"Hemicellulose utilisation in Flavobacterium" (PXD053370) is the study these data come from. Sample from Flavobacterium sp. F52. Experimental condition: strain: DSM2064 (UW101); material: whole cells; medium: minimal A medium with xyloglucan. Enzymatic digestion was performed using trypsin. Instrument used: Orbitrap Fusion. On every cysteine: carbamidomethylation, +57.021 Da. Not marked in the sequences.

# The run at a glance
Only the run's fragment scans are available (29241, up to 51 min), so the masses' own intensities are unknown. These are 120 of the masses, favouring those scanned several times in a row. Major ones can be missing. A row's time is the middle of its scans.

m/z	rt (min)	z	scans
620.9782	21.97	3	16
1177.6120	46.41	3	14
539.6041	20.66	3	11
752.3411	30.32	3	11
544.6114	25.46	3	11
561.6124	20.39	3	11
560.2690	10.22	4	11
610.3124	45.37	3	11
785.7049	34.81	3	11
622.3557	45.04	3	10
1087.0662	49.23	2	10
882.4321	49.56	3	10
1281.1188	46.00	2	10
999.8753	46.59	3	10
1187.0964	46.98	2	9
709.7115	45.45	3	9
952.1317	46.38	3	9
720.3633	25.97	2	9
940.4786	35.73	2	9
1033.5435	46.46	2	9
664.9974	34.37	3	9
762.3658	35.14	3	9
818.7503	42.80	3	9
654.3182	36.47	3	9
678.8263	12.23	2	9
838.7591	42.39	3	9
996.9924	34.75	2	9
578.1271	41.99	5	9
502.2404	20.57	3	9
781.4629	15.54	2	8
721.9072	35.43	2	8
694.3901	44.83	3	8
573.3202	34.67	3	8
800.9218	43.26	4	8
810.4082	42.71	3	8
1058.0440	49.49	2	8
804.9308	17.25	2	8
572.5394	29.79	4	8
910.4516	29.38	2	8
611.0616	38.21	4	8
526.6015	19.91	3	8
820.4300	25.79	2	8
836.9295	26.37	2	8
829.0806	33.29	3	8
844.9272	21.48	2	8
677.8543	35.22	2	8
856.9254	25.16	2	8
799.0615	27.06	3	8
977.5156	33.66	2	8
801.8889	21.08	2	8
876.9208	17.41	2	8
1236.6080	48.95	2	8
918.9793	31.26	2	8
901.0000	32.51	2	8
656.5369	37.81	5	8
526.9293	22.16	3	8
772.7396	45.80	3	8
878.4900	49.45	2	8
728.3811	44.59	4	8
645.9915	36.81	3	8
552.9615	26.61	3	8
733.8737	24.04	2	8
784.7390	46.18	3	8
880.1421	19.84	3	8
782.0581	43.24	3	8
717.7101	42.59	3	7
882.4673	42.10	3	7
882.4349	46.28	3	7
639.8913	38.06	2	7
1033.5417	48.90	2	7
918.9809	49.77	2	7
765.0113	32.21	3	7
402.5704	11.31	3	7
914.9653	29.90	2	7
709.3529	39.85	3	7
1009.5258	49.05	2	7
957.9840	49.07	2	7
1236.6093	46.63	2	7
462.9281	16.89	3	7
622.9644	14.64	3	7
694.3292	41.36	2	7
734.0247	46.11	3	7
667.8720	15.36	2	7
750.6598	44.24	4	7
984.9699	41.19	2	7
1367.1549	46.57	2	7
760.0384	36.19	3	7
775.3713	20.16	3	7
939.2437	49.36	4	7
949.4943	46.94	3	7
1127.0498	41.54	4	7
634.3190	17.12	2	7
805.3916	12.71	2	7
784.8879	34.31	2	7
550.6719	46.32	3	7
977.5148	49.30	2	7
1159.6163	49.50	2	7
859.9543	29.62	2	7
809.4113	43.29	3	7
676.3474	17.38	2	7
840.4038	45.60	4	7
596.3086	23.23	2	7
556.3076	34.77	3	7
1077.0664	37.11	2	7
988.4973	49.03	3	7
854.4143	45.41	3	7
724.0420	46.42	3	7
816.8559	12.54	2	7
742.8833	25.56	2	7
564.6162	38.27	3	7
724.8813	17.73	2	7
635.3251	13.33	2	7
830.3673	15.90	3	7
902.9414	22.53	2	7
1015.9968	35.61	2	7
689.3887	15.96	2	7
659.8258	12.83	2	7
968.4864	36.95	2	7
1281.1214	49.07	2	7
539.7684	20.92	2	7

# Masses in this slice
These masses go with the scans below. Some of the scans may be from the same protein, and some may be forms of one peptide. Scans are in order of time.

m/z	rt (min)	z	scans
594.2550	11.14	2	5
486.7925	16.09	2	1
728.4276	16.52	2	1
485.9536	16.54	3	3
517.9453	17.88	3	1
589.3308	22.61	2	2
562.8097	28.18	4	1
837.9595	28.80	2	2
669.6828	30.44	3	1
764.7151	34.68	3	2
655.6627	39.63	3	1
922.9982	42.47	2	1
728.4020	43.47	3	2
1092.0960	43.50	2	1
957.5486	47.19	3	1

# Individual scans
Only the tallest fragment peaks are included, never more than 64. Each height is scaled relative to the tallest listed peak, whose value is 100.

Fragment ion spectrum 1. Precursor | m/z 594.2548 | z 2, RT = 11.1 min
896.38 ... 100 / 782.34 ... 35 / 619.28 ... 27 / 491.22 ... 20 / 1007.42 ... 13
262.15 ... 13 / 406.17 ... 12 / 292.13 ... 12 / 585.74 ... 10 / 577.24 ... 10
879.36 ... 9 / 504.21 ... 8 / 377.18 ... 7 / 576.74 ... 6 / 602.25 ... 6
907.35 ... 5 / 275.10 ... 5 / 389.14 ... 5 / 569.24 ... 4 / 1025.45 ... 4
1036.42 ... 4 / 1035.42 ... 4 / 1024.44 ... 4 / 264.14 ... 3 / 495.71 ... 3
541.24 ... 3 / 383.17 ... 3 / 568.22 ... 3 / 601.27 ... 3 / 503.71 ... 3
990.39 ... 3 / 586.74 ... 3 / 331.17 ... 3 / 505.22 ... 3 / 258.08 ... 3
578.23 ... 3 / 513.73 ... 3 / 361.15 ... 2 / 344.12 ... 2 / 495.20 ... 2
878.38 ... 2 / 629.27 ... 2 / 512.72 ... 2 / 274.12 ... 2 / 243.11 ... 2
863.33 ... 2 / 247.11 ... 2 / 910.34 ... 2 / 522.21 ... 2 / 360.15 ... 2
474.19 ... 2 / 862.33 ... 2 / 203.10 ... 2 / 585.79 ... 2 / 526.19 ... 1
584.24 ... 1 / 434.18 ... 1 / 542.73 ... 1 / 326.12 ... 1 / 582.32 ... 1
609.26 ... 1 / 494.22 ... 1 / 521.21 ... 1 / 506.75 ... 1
ID: YQNYQNDSR [99%]
Peaks accounted for: int. QN (243.11); y2 (262.15); b2-H2O (274.12); b2-NH3 (275.10); b2 (292.13); y3-NH3 (360.15); y3 (377.18); b3-NH3 (389.14); b3 (406.17); y4-NH3 (474.19); y4 (491.22); y8-H2O++ (503.71); y8-NH3++ (504.21); y8++ (512.72); a4 (541.24); b4 (569.24); parent-NH3++ (585.74); y5-H2O (601.27); y5-NH3 (602.25); y5 (619.28); y6 (782.34); y7-H2O (878.38); y7-NH3 (879.36); y7 (896.38); y8-NH3 (1007.42); y8 (1024.44); y8 iso1 (1025.45)

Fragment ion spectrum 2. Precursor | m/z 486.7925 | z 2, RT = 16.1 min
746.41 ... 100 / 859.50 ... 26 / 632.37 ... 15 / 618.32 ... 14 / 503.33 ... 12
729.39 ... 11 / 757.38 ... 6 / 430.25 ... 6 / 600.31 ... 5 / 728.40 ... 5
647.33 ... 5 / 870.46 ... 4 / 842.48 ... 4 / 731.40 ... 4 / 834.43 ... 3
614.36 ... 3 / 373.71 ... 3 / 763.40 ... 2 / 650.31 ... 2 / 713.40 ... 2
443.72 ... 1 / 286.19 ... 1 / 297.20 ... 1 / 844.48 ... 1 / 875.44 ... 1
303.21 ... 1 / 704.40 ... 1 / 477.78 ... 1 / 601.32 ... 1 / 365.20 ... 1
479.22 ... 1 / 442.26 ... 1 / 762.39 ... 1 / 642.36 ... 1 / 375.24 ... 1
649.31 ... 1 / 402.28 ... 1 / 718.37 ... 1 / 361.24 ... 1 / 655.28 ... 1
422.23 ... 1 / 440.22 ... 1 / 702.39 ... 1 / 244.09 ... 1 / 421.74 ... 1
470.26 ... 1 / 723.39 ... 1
ID: LINELSKR [50%] / IINEISKR [50%]
The sequence fits with Ile and with Leu.
From: Carrier domain-containing protein (BWK62_14080, A0A246G7M9, Flavobacterium columnare)
Peaks accounted for, taking the likeliest candidate: int. NE (244.09); y2-NH3 (286.19); y2 (303.21); y6-NH3++ (365.20); y6++ (373.71); y7-NH3++ (421.74); y7++ (430.25); a4 (442.26); b4 (470.26); parent-H2O++ (477.78); y4 (503.33); y5-H2O (614.36); y5 (632.37); y6-H2O (728.40); y6-NH3 (729.39); y6 (746.41); y7 (859.50)

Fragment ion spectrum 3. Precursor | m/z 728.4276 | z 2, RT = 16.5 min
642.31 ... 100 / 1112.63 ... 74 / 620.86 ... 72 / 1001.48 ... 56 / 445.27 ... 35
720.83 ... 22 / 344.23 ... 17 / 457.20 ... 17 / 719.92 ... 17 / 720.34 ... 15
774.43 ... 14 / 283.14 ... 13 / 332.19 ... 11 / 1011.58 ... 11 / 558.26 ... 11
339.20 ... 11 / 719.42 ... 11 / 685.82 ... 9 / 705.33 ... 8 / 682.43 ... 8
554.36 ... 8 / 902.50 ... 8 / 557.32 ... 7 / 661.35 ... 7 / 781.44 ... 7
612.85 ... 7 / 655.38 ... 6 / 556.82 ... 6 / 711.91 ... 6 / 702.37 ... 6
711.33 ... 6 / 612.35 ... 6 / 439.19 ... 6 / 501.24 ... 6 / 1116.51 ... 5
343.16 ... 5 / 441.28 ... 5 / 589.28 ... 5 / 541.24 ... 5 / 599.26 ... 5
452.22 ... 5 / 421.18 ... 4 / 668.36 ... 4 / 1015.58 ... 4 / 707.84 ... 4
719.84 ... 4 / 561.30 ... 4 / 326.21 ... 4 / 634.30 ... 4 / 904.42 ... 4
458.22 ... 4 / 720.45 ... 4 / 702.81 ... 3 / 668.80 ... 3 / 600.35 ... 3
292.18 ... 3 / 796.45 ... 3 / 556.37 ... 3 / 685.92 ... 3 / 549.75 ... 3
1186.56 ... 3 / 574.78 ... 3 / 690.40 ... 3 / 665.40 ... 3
ID: SKKPIQLTDIGQK [99%]
From: LysR family transcriptional regulator (NU08_0357, A0A444W4X2, Flavobacterium anhuiense)
Peaks accounted for: b3-H2O (326.21); y3 (332.19); int. PIQ (339.20); b3 (344.23); b4 (441.28); y4 (445.27); b5 (554.36); y10++ (556.82); y10++ iso1 (557.32); y11-NH3++ (612.35); y11-NH3++ iso1 (612.85); y11++ (620.86); b12++ (655.38); y6 (661.35); b6-NH3 (665.40); int. PIQLTD (668.36); b6 (682.43); parent-H2O++ (719.42); parent-NH3++ (719.92); y7 (774.43); y8 (902.50); b9 (1011.58); y9 (1015.58); y10 (1112.63)
Likely interfering peptide: SSPANPSDLHYGGR, 2+, precursor 729.34. Ions: b4 (343.16); y5 (589.28); y6 (702.37); y8 (904.42); y9 (1001.48); y11 (1186.56)

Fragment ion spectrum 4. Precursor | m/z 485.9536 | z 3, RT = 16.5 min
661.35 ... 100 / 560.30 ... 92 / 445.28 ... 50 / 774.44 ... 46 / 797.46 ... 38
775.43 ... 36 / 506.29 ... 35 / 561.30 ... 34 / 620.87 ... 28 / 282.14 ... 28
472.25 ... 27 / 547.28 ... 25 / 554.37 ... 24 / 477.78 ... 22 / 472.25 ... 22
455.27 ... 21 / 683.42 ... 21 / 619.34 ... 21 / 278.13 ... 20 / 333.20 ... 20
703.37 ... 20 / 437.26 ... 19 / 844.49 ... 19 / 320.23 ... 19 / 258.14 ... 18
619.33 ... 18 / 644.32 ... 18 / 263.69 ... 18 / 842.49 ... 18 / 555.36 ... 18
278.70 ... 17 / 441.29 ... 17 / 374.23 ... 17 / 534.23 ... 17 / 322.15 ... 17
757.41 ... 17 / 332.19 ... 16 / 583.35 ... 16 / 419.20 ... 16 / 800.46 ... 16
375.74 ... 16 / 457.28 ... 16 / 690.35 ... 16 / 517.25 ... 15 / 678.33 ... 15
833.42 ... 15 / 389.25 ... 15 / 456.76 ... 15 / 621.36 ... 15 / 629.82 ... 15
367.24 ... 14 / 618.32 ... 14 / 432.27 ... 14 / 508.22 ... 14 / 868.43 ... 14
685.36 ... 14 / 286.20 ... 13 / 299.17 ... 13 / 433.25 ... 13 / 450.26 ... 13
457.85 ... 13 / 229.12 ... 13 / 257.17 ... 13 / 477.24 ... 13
Same neutral mass as scan 3, in a different charge state and at about the same time. Recurring here: that scan's b4, b5, y3, y4, y6, y7 and y11++.
ID: SKKPIQLTDIGQK [99%]
From: LysR family transcriptional regulator (NU08_0357, A0A444W4X2, Flavobacterium anhuiense)
Peaks accounted for: y2-NH3 (258.14); y3 (332.19); b6-NH3++ (333.20); b7-H2O++ (389.25); b4 (441.29); y4 (445.28); b9++ (506.29); b5 (554.37); y5 (560.30); y11++ (620.87); y6-NH3 (644.32); y6 (661.35); y7-NH3 (757.41); y7 (774.44)

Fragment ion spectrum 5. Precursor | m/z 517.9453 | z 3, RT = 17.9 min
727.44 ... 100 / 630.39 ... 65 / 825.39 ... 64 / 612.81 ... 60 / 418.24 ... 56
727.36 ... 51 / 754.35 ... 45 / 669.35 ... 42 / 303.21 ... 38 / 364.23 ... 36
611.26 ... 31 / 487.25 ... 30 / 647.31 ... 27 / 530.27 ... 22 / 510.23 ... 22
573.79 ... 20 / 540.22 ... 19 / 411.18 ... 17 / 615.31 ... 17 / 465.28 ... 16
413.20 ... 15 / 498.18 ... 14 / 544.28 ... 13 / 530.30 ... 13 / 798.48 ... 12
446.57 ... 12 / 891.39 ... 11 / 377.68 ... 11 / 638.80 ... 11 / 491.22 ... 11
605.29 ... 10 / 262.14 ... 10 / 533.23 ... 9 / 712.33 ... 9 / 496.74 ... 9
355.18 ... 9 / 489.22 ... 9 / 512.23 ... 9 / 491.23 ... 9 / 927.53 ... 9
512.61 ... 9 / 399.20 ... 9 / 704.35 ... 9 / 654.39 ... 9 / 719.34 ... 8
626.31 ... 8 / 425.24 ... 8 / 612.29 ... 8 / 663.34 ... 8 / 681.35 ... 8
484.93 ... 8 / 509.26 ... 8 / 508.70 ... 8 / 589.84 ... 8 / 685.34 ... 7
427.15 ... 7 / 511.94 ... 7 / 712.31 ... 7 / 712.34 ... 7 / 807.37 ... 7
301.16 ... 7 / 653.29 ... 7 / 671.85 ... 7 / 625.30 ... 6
ID: TIIHCEAPLVDKR [99%]
From: Probable alpha-L-glutamate ligase (rimK, A0A1G5DRW0, Flavobacterium anhuiense)
Peaks accounted for: y2 (303.21); y6++ (364.23); b6++ (377.68); b7++ (413.20); y3 (418.24); int. PLVD (425.24); b4 (465.28); b9-H2O++ (509.26); parent-H2O+++ (511.94); int. IHCE (540.22); y9++ (544.28); y10++ (612.81); y5 (630.39); y11++ (669.35); y6 (727.44); b6 (754.35); y7 (798.48); b7-H2O (807.37); b7 (825.39); y8 (927.53)

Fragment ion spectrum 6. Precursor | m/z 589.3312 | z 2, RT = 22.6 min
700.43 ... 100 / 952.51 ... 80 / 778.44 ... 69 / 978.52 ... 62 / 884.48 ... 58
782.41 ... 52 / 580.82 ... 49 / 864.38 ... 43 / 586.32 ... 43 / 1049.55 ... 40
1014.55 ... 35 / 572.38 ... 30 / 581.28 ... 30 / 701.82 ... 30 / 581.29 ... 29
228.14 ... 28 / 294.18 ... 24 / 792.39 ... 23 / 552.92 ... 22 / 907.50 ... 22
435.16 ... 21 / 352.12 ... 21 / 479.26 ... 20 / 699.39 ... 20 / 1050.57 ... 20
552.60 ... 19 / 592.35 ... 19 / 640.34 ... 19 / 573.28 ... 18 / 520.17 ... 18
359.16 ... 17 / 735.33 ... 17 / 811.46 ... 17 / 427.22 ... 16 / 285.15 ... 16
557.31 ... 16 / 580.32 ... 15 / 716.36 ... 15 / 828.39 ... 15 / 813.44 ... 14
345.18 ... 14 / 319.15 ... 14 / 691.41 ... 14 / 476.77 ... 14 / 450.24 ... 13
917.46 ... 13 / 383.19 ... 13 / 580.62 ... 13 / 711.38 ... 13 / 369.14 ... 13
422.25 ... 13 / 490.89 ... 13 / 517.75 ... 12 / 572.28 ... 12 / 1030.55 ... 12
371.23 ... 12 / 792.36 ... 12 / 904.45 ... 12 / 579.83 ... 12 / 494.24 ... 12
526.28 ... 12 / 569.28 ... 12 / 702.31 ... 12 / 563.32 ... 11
ID: KAAESVINAFK [99%]
From: Probable alpha-L-glutamate ligase (rimK, A0A1G5DRW0, Flavobacterium anhuiense)
Peaks accounted for: b6-NH3++ (285.15); y2 (294.18); b4-NH3 (383.19); y4 (479.26); b6-NH3 (569.28); parent-H2O++ (580.32); parent-NH3++ (580.82); b6 (586.32); y5 (592.35); y6 (691.41); b7 (699.39); y7 (778.44); b8 (813.44); b9 (884.48); y8 (907.50); y9 (978.52); y10 (1049.55)

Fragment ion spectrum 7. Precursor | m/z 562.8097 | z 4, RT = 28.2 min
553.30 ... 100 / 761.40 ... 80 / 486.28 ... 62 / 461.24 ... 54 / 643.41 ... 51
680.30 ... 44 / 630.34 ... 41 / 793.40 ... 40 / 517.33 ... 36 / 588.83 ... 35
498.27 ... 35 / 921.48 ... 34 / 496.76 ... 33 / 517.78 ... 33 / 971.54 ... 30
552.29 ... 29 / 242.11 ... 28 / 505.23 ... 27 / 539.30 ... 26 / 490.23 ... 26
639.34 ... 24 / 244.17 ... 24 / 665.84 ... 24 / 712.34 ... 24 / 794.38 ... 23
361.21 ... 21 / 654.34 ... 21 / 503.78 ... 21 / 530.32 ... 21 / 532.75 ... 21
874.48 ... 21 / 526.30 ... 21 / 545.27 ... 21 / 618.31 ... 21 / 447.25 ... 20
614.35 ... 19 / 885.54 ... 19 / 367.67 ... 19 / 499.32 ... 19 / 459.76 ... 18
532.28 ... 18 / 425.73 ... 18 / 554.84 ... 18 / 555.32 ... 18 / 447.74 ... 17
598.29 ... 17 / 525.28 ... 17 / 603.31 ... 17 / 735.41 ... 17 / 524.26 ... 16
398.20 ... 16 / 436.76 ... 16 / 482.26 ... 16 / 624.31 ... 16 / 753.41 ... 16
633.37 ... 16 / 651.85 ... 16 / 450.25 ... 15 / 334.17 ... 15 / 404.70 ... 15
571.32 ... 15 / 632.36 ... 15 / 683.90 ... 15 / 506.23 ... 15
ID: LKN[Deamidated]GHLDAAIAATPLEDEKIK [90%]
From: LysR family transcriptional regulator (NU08_0357, A0A444W4X2, Flavobacterium anhuiense)
Peaks accounted for: b8++ (425.73); b9++ (461.24); y8++ (486.28); y4-H2O (499.32); y4 (517.33); b10++ (517.78); b11++ (553.30); b12++ (588.83); y5-H2O (614.35); b13-H2O++ (630.34); y5 (632.36); b13++ (639.34); y14++ (735.41); y6 (761.40); y7 (874.48); b9 (921.48); y8 (971.54)

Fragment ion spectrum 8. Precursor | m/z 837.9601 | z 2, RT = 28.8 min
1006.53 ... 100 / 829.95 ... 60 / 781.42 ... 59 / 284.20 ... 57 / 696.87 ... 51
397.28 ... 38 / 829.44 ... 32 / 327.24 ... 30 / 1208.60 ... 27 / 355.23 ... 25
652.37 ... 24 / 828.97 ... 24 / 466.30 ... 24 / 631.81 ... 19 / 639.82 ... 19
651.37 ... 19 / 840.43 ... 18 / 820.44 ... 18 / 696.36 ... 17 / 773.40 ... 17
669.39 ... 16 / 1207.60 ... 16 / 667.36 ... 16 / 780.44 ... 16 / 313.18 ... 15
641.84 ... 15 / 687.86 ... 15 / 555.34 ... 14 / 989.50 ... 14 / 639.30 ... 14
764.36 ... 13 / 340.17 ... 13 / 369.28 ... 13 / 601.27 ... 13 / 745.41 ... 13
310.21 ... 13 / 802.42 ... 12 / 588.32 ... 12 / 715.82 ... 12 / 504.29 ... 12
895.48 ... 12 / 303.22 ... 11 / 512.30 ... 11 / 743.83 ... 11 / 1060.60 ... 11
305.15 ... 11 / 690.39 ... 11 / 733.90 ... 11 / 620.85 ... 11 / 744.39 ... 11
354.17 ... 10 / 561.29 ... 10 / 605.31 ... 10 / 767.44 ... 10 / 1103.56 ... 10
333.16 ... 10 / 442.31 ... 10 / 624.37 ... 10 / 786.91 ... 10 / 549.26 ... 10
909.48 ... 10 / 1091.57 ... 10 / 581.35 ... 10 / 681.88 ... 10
ID: IGLLASNPELYSNKR [99%]
From: Probable alpha-L-glutamate ligase (rimK, A0A1G5DRW0, Flavobacterium anhuiense)
Peaks accounted for: b3 (284.20); y2 (303.22); int. GLLA (355.23); b4 (397.28); y4 (504.29); b6 (555.34); y11++ (639.82); b7-H2O (651.37); b7-NH3 (652.37); y5 (667.36); b7 (669.39); y12-NH3++ (687.86); y12++ (696.36); y13-NH3++ (744.39); y6 (780.44); y14++ (781.42); parent-H2O++ (828.97); parent-NH3++ (829.44); b9 (895.48); y7 (909.48); y8-NH3 (989.50); y8 (1006.53); y9-NH3 (1103.56); y10 (1207.60)

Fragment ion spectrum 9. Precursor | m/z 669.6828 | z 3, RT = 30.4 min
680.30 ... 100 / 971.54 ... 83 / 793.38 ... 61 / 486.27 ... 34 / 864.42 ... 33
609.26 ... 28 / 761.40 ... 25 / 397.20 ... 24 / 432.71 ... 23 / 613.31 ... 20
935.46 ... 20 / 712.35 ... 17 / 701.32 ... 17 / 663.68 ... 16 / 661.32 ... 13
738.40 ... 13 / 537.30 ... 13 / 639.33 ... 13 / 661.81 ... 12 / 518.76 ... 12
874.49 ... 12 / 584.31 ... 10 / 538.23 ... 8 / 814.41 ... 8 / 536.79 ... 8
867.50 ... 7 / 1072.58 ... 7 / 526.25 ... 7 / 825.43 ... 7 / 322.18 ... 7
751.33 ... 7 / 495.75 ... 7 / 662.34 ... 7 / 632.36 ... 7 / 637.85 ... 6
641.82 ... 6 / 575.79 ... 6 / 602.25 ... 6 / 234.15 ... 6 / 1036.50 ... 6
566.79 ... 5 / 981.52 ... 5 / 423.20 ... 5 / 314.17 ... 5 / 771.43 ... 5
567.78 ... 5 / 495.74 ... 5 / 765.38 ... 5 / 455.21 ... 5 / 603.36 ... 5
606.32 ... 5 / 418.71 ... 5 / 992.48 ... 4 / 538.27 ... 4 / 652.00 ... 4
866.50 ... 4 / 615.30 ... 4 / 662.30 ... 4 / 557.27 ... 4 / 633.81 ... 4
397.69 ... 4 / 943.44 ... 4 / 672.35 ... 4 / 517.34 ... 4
Against scan 7, this peptide measures about 241.18 Da lighter. The peaks in common include scan 7's y4, y5, y6, y7, y8 and y8++. Moved by the same mass, divided by the ion's charge: that scan's b9 to 680.30 (b7 here), b10++ to 397.20 (b8++ here), b11++ to 432.71 (b9++ here), b13++ to 518.76 (b11++ here).
ID: N[Deamidated]GHLDAAIAATPLEDEKIK [95%]
From: LysR family transcriptional regulator (NU08_0357, A0A444W4X2, Flavobacterium anhuiense)
Peaks accounted for: b8++ (397.20); b4 (423.20); b9++ (432.71); int. PLED (455.21); y8++ (486.27); y4 (517.34); b11++ (518.76); y9++ (536.79); b5 (538.23); b6 (609.26); y5 (632.36); parent-H2O+++ (663.68); b7 (680.30); int. PLEDEK (712.35); y6 (761.40); a8 (765.38); b8 (793.38); b9 (864.42); y7 (874.49); b10 (935.46); y8 (971.54); b11 (1036.50); y9 (1072.58)

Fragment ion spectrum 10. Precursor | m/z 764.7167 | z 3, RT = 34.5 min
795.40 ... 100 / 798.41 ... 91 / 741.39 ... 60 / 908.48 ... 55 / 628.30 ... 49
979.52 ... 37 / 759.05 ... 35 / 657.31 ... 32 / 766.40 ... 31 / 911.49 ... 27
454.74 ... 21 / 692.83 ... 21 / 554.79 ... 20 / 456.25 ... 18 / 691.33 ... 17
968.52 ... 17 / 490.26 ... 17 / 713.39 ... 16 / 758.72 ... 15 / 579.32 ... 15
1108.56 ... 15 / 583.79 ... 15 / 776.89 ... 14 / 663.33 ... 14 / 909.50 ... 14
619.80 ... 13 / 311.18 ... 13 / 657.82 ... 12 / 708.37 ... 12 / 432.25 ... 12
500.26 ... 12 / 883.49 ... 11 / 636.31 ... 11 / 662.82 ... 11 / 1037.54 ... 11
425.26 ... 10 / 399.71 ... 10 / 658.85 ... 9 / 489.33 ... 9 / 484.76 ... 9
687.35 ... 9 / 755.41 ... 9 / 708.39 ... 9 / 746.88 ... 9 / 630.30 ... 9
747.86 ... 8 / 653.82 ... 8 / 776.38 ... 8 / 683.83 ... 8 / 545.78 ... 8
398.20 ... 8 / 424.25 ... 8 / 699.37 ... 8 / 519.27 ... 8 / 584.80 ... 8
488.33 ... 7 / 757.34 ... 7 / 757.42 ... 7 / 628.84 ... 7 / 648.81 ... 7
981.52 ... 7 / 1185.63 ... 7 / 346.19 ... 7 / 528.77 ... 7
ID: RDLNELGLGSEEALSEFKER [99%]
Peaks accounted for: y6++ (398.20); b7++ (399.71); y3 (432.25); y7++ (454.74); b8++ (456.25); b9++ (484.76); y8++ (490.26); b10-H2O++ (519.27); y9-H2O++ (545.78); y9++ (554.79); y4 (579.32); b11-H2O++ (583.79); b5 (628.30); b12-NH3++ (648.81); y11-H2O++ (653.82); b12++ (657.31); y11++ (662.82); y11++ iso1 (663.33); b13-H2O++ (683.83); y12++ (691.33); b13++ (692.83); y5 (708.37); a6 (713.39); b6 (741.39); y13++ (747.86); parent-H2O+++ (758.72); parent-NH3+++ (759.05); y14++ (776.38); y6 (795.40); b7 (798.41); a8 (883.49); y7 (908.48); b8 (911.49); b9 (968.52); y8 (979.52); b10-H2O (1037.54); y9 (1108.56)

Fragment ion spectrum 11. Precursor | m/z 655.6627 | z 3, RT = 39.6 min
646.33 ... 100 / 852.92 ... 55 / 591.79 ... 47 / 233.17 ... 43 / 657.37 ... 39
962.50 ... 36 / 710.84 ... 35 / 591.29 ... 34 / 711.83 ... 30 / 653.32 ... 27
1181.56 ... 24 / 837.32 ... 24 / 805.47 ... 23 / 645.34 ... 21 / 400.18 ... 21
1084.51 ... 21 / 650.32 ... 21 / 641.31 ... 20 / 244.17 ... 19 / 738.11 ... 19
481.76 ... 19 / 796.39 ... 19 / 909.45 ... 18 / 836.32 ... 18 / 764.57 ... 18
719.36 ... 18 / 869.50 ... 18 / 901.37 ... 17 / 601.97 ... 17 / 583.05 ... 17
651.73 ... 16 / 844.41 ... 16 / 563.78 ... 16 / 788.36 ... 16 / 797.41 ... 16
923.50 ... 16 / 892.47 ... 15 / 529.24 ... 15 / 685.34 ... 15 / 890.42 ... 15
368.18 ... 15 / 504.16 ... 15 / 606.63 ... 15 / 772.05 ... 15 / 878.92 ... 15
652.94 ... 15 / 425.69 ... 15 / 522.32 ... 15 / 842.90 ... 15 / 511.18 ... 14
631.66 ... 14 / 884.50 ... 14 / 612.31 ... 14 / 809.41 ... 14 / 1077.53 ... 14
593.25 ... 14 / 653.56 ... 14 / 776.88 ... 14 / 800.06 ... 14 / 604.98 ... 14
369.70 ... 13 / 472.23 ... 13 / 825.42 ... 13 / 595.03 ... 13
ID: FIGNIDIDDASFHYIPK [99%]
Peaks accounted for: a2 (233.17); y2 (244.17); int. GNID (400.18); y8++ (481.76); y16+++ (606.63); y11++ (653.32); y5 (657.37); y12++ (710.84); y15-NH3++ (844.41); y15++ (852.92); y16++ (909.45); y8 (962.50); y9 (1077.53)

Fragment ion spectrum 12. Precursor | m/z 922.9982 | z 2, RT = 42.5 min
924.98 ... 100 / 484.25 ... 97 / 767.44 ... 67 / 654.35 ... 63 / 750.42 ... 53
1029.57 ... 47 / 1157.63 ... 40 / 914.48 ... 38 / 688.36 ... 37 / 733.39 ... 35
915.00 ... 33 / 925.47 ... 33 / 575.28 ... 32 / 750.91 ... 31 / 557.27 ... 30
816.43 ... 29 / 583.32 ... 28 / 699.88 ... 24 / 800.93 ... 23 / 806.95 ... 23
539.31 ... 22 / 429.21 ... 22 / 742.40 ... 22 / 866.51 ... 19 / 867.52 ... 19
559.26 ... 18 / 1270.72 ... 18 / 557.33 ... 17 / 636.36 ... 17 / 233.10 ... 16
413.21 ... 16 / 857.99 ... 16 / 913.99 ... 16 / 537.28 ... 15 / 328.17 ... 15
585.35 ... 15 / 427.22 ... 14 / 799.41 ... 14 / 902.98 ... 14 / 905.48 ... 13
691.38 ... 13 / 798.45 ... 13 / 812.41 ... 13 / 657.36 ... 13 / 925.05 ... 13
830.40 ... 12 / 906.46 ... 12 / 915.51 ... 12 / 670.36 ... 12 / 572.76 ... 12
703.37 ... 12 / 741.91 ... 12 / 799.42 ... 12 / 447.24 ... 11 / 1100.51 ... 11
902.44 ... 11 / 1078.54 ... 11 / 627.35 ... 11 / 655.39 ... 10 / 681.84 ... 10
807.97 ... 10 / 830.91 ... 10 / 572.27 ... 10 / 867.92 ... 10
ID: MTITQLQYVLAVAEHK [99%]
From: LysR family transcriptional regulator (NU08_0357, A0A444W4X2, Flavobacterium anhuiense)
Peaks accounted for: b2 (233.10); b3-H2O (328.17); y3 (413.21); b4-H2O (429.21); y4 (484.25); b5-H2O (557.27); b5 (575.28); y5 (583.32); y11-NH3++ (627.35); y6 (654.35); b6-H2O (670.36); b6 (688.36); y12-NH3++ (691.38); y12++ (699.88); y13-NH3++ (741.91); y13++ (750.42); y7 (767.44); y14-NH3++ (798.45); b7-NH3 (799.41); y14++ (806.95); b7 (816.43); y8 (866.51); y8 iso1 (867.52); parent-H2O++ (913.99); parent-NH3++ (914.48); y9 (1029.57); b9 (1078.54); y10 (1157.63); y11 (1270.72)

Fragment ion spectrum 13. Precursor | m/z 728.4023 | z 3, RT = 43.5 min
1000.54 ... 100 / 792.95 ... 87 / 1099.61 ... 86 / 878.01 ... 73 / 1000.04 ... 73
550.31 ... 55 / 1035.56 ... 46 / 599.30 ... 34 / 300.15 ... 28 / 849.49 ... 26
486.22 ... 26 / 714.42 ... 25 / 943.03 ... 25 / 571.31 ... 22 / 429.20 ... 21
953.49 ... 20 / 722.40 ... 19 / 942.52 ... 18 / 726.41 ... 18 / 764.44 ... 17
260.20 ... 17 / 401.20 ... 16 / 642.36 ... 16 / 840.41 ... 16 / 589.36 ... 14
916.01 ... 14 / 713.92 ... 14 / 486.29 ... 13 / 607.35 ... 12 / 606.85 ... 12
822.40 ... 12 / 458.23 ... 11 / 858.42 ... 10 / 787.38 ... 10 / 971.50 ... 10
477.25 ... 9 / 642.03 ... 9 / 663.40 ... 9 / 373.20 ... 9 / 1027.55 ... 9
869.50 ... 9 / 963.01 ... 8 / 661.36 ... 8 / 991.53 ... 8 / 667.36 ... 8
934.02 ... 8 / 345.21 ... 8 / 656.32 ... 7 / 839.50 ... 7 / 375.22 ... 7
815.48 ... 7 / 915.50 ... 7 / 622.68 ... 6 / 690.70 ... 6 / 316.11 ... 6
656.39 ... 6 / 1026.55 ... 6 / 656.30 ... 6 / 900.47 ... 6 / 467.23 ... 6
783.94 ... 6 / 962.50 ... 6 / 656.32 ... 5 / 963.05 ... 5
ID: LADEGLGTTLLPYLHTLDLK [99%]
From: LysR family transcriptional regulator (NU08_0357, A0A444W4X2, Flavobacterium anhuiense)
Peaks accounted for: y2 (260.20); b3 (300.15); int. ADE (316.11); int. LGTT (373.20); y3 (375.22); a4 (401.20); b4 (429.20); b5 (486.22); y9++ (550.31); a6 (571.31); y5 (589.36); b6 (599.30); y10++ (606.85); y10++ iso1 (607.35); b7 (656.32); y11++ (663.40); y12++ (713.92); parent-H2O+++ (722.40); y6 (726.41); y13++ (764.44); y14-H2O++ (783.94); y14++ (792.95); y7 (839.50); b9-H2O (840.41); y15++ (849.49); b9 (858.42); y16++ (878.01); y17-NH3++ (934.02); y17++ (942.52); y17++ iso1 (943.03); b10-H2O (953.49); b18++ (962.50); b18++ iso1 (963.01); b10 (971.50); y18-NH3++ (991.53); y18++ (1000.04); y18++ iso1 (1000.54); y19-H2O++ (1026.55); y19++ (1035.56); y9 (1099.61)

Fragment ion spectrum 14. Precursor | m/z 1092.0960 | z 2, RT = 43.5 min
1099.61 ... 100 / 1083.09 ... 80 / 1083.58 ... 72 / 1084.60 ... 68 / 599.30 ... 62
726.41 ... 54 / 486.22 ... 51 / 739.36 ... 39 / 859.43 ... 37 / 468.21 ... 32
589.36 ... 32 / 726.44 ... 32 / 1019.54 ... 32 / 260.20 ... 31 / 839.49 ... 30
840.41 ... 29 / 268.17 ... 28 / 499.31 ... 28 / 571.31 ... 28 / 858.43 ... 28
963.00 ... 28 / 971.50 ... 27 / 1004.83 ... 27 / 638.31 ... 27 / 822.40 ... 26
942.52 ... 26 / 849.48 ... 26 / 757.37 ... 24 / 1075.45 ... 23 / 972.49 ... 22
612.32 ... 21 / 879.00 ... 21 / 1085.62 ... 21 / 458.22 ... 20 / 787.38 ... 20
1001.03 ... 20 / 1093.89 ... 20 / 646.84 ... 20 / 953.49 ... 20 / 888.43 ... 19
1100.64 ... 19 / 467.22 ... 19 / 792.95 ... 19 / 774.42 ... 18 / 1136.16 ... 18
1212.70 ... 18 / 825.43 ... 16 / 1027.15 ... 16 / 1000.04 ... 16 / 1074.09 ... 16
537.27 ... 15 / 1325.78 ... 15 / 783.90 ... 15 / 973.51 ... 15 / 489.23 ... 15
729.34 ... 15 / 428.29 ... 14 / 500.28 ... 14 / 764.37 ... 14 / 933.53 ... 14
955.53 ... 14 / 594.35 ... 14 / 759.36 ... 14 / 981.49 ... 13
The same neutral mass as scan 13, in a different charge state and at about the same time. Shared peaks include scan 13's y5, y6, y7, y9, y14++, y15++, y17++ and y18++.
ID: LADEGLGTTLLPYLHTLDLK [99%]
From: LysR family transcriptional regulator (NU08_0357, A0A444W4X2, Flavobacterium anhuiense)
Peaks accounted for: y2 (260.20); b5-H2O (468.21); b5 (486.22); a6 (571.31); y5 (589.36); b6 (599.30); b7-H2O (638.31); y6 (726.41); b8-H2O (739.36); b8 (757.37); y14++ (792.95); y7 (839.49); b9-H2O (840.41); y15++ (849.48); b9 (858.43); y17-H2O++ (933.53); y17++ (942.52); b10-H2O (953.49); b10 (971.50); y18++ (1000.04); parent-H2O++ (1083.09); parent-NH3++ (1083.58); b11 (1084.60); y9 (1099.61); y10 (1212.70); y11 (1325.78)

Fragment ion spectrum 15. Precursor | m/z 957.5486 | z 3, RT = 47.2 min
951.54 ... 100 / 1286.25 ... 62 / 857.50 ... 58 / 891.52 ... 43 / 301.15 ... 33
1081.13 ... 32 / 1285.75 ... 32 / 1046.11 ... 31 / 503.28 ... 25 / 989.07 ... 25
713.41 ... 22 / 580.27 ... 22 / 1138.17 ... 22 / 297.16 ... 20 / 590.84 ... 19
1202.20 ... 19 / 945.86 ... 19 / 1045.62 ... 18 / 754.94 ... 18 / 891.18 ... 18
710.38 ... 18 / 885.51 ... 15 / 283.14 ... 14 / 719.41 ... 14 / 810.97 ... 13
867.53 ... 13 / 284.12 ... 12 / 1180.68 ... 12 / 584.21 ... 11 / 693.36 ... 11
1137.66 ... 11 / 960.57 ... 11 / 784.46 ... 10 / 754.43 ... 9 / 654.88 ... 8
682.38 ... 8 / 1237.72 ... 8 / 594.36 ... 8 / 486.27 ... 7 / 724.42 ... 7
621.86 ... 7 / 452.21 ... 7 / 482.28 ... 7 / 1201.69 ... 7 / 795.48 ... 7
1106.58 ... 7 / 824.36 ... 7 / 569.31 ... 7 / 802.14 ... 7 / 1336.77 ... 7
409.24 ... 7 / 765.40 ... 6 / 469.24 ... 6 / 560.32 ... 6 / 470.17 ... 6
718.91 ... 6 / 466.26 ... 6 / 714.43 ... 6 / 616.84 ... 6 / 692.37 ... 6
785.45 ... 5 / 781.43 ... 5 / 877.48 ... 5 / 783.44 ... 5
ID: QATPAQIALGWLLAQKPWIAPIPGTTK [99%]
Peaks accounted for: b3-H2O (283.14); b3-NH3 (284.12); int. PAQ (297.16); b3 (301.15); b5-NH3 (452.21); int. PIPGT (466.26); b5 (469.24); y5 (503.28); b6-NH3 (580.27); y11++ (590.84); int. PAQIAL (594.36); y12++ (654.88); a7 (682.38); b7-H2O (692.37); b7-NH3 (693.36); b7 (710.38); y7 (713.41); y13++ (718.91); y14++ (754.43); b8 (781.43); y8 (784.46); y15++ (810.97); y24+++ (857.50); y16++ (867.53); b9-NH3 (877.48); b17-H2O++ (885.51); y25+++ (891.18); y25+++ iso1 (891.52); b10 (951.54); y17++ (960.57); y18++ (989.07); y19++ (1045.62); y19++ iso1 (1046.11); y20++ (1081.13); y21++ (1137.66); y21++ iso1 (1138.17); y11 (1180.68); y22++ (1201.69); y22++ iso1 (1202.20); y24++ (1285.75); y24++ iso1 (1286.25)

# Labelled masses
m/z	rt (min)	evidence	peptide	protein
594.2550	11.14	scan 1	YQNYQNDSR	-
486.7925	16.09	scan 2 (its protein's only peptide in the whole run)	LINELSKR (I or L uncertain)	Carrier domain-containing protein (A0A246G7M9) (rests on one peptide)
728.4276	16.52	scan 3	SKKPIQLTDIGQK	LysR family transcriptional regulator (A0A444W4X2)
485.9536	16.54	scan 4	SKKPIQLTDIGQK	LysR family transcriptional regulator (A0A444W4X2)
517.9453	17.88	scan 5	TIIHCEAPLVDKR	rimK
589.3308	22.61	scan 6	KAAESVINAFK	rimK
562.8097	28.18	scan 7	LKN[Deamidated]GHLDAAIAATPLEDEKIK	LysR family transcriptional regulator (A0A444W4X2)
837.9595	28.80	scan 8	IGLLASNPELYSNKR	rimK
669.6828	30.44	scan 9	N[Deamidated]GHLDAAIAATPLEDEKIK	LysR family transcriptional regulator (A0A444W4X2)
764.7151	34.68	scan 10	RDLNELGLGSEEALSEFKER	-
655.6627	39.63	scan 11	FIGNIDIDDASFHYIPK	-
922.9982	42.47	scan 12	MTITQLQYVLAVAEHK	LysR family transcriptional regulator (A0A444W4X2)
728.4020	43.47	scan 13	LADEGLGTTLLPYLHTLDLK	LysR family transcriptional regulator (A0A444W4X2)
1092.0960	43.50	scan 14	LADEGLGTTLLPYLHTLDLK	LysR family transcriptional regulator (A0A444W4X2)
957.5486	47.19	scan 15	QATPAQIALGWLLAQKPWIAPIPGTTK	-

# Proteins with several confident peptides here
- Scans 3, 4, 7, 9, 12, 13 and 14: 5 peptides of LysR family transcriptional regulator (NU08_0357, A0A444W4X2, Flavobacterium anhuiense). These scans cover residues 1-16, 51-63, 136-156 and 232-251 of its 315 residues.
- Scans 5, 6 and 8: 3 peptides of Probable alpha-L-glutamate ligase (rimK, A0A1G5DRW0, Flavobacterium anhuiense). These scans cover residues 66-78, 165-179 and 321-331 of its 455 residues.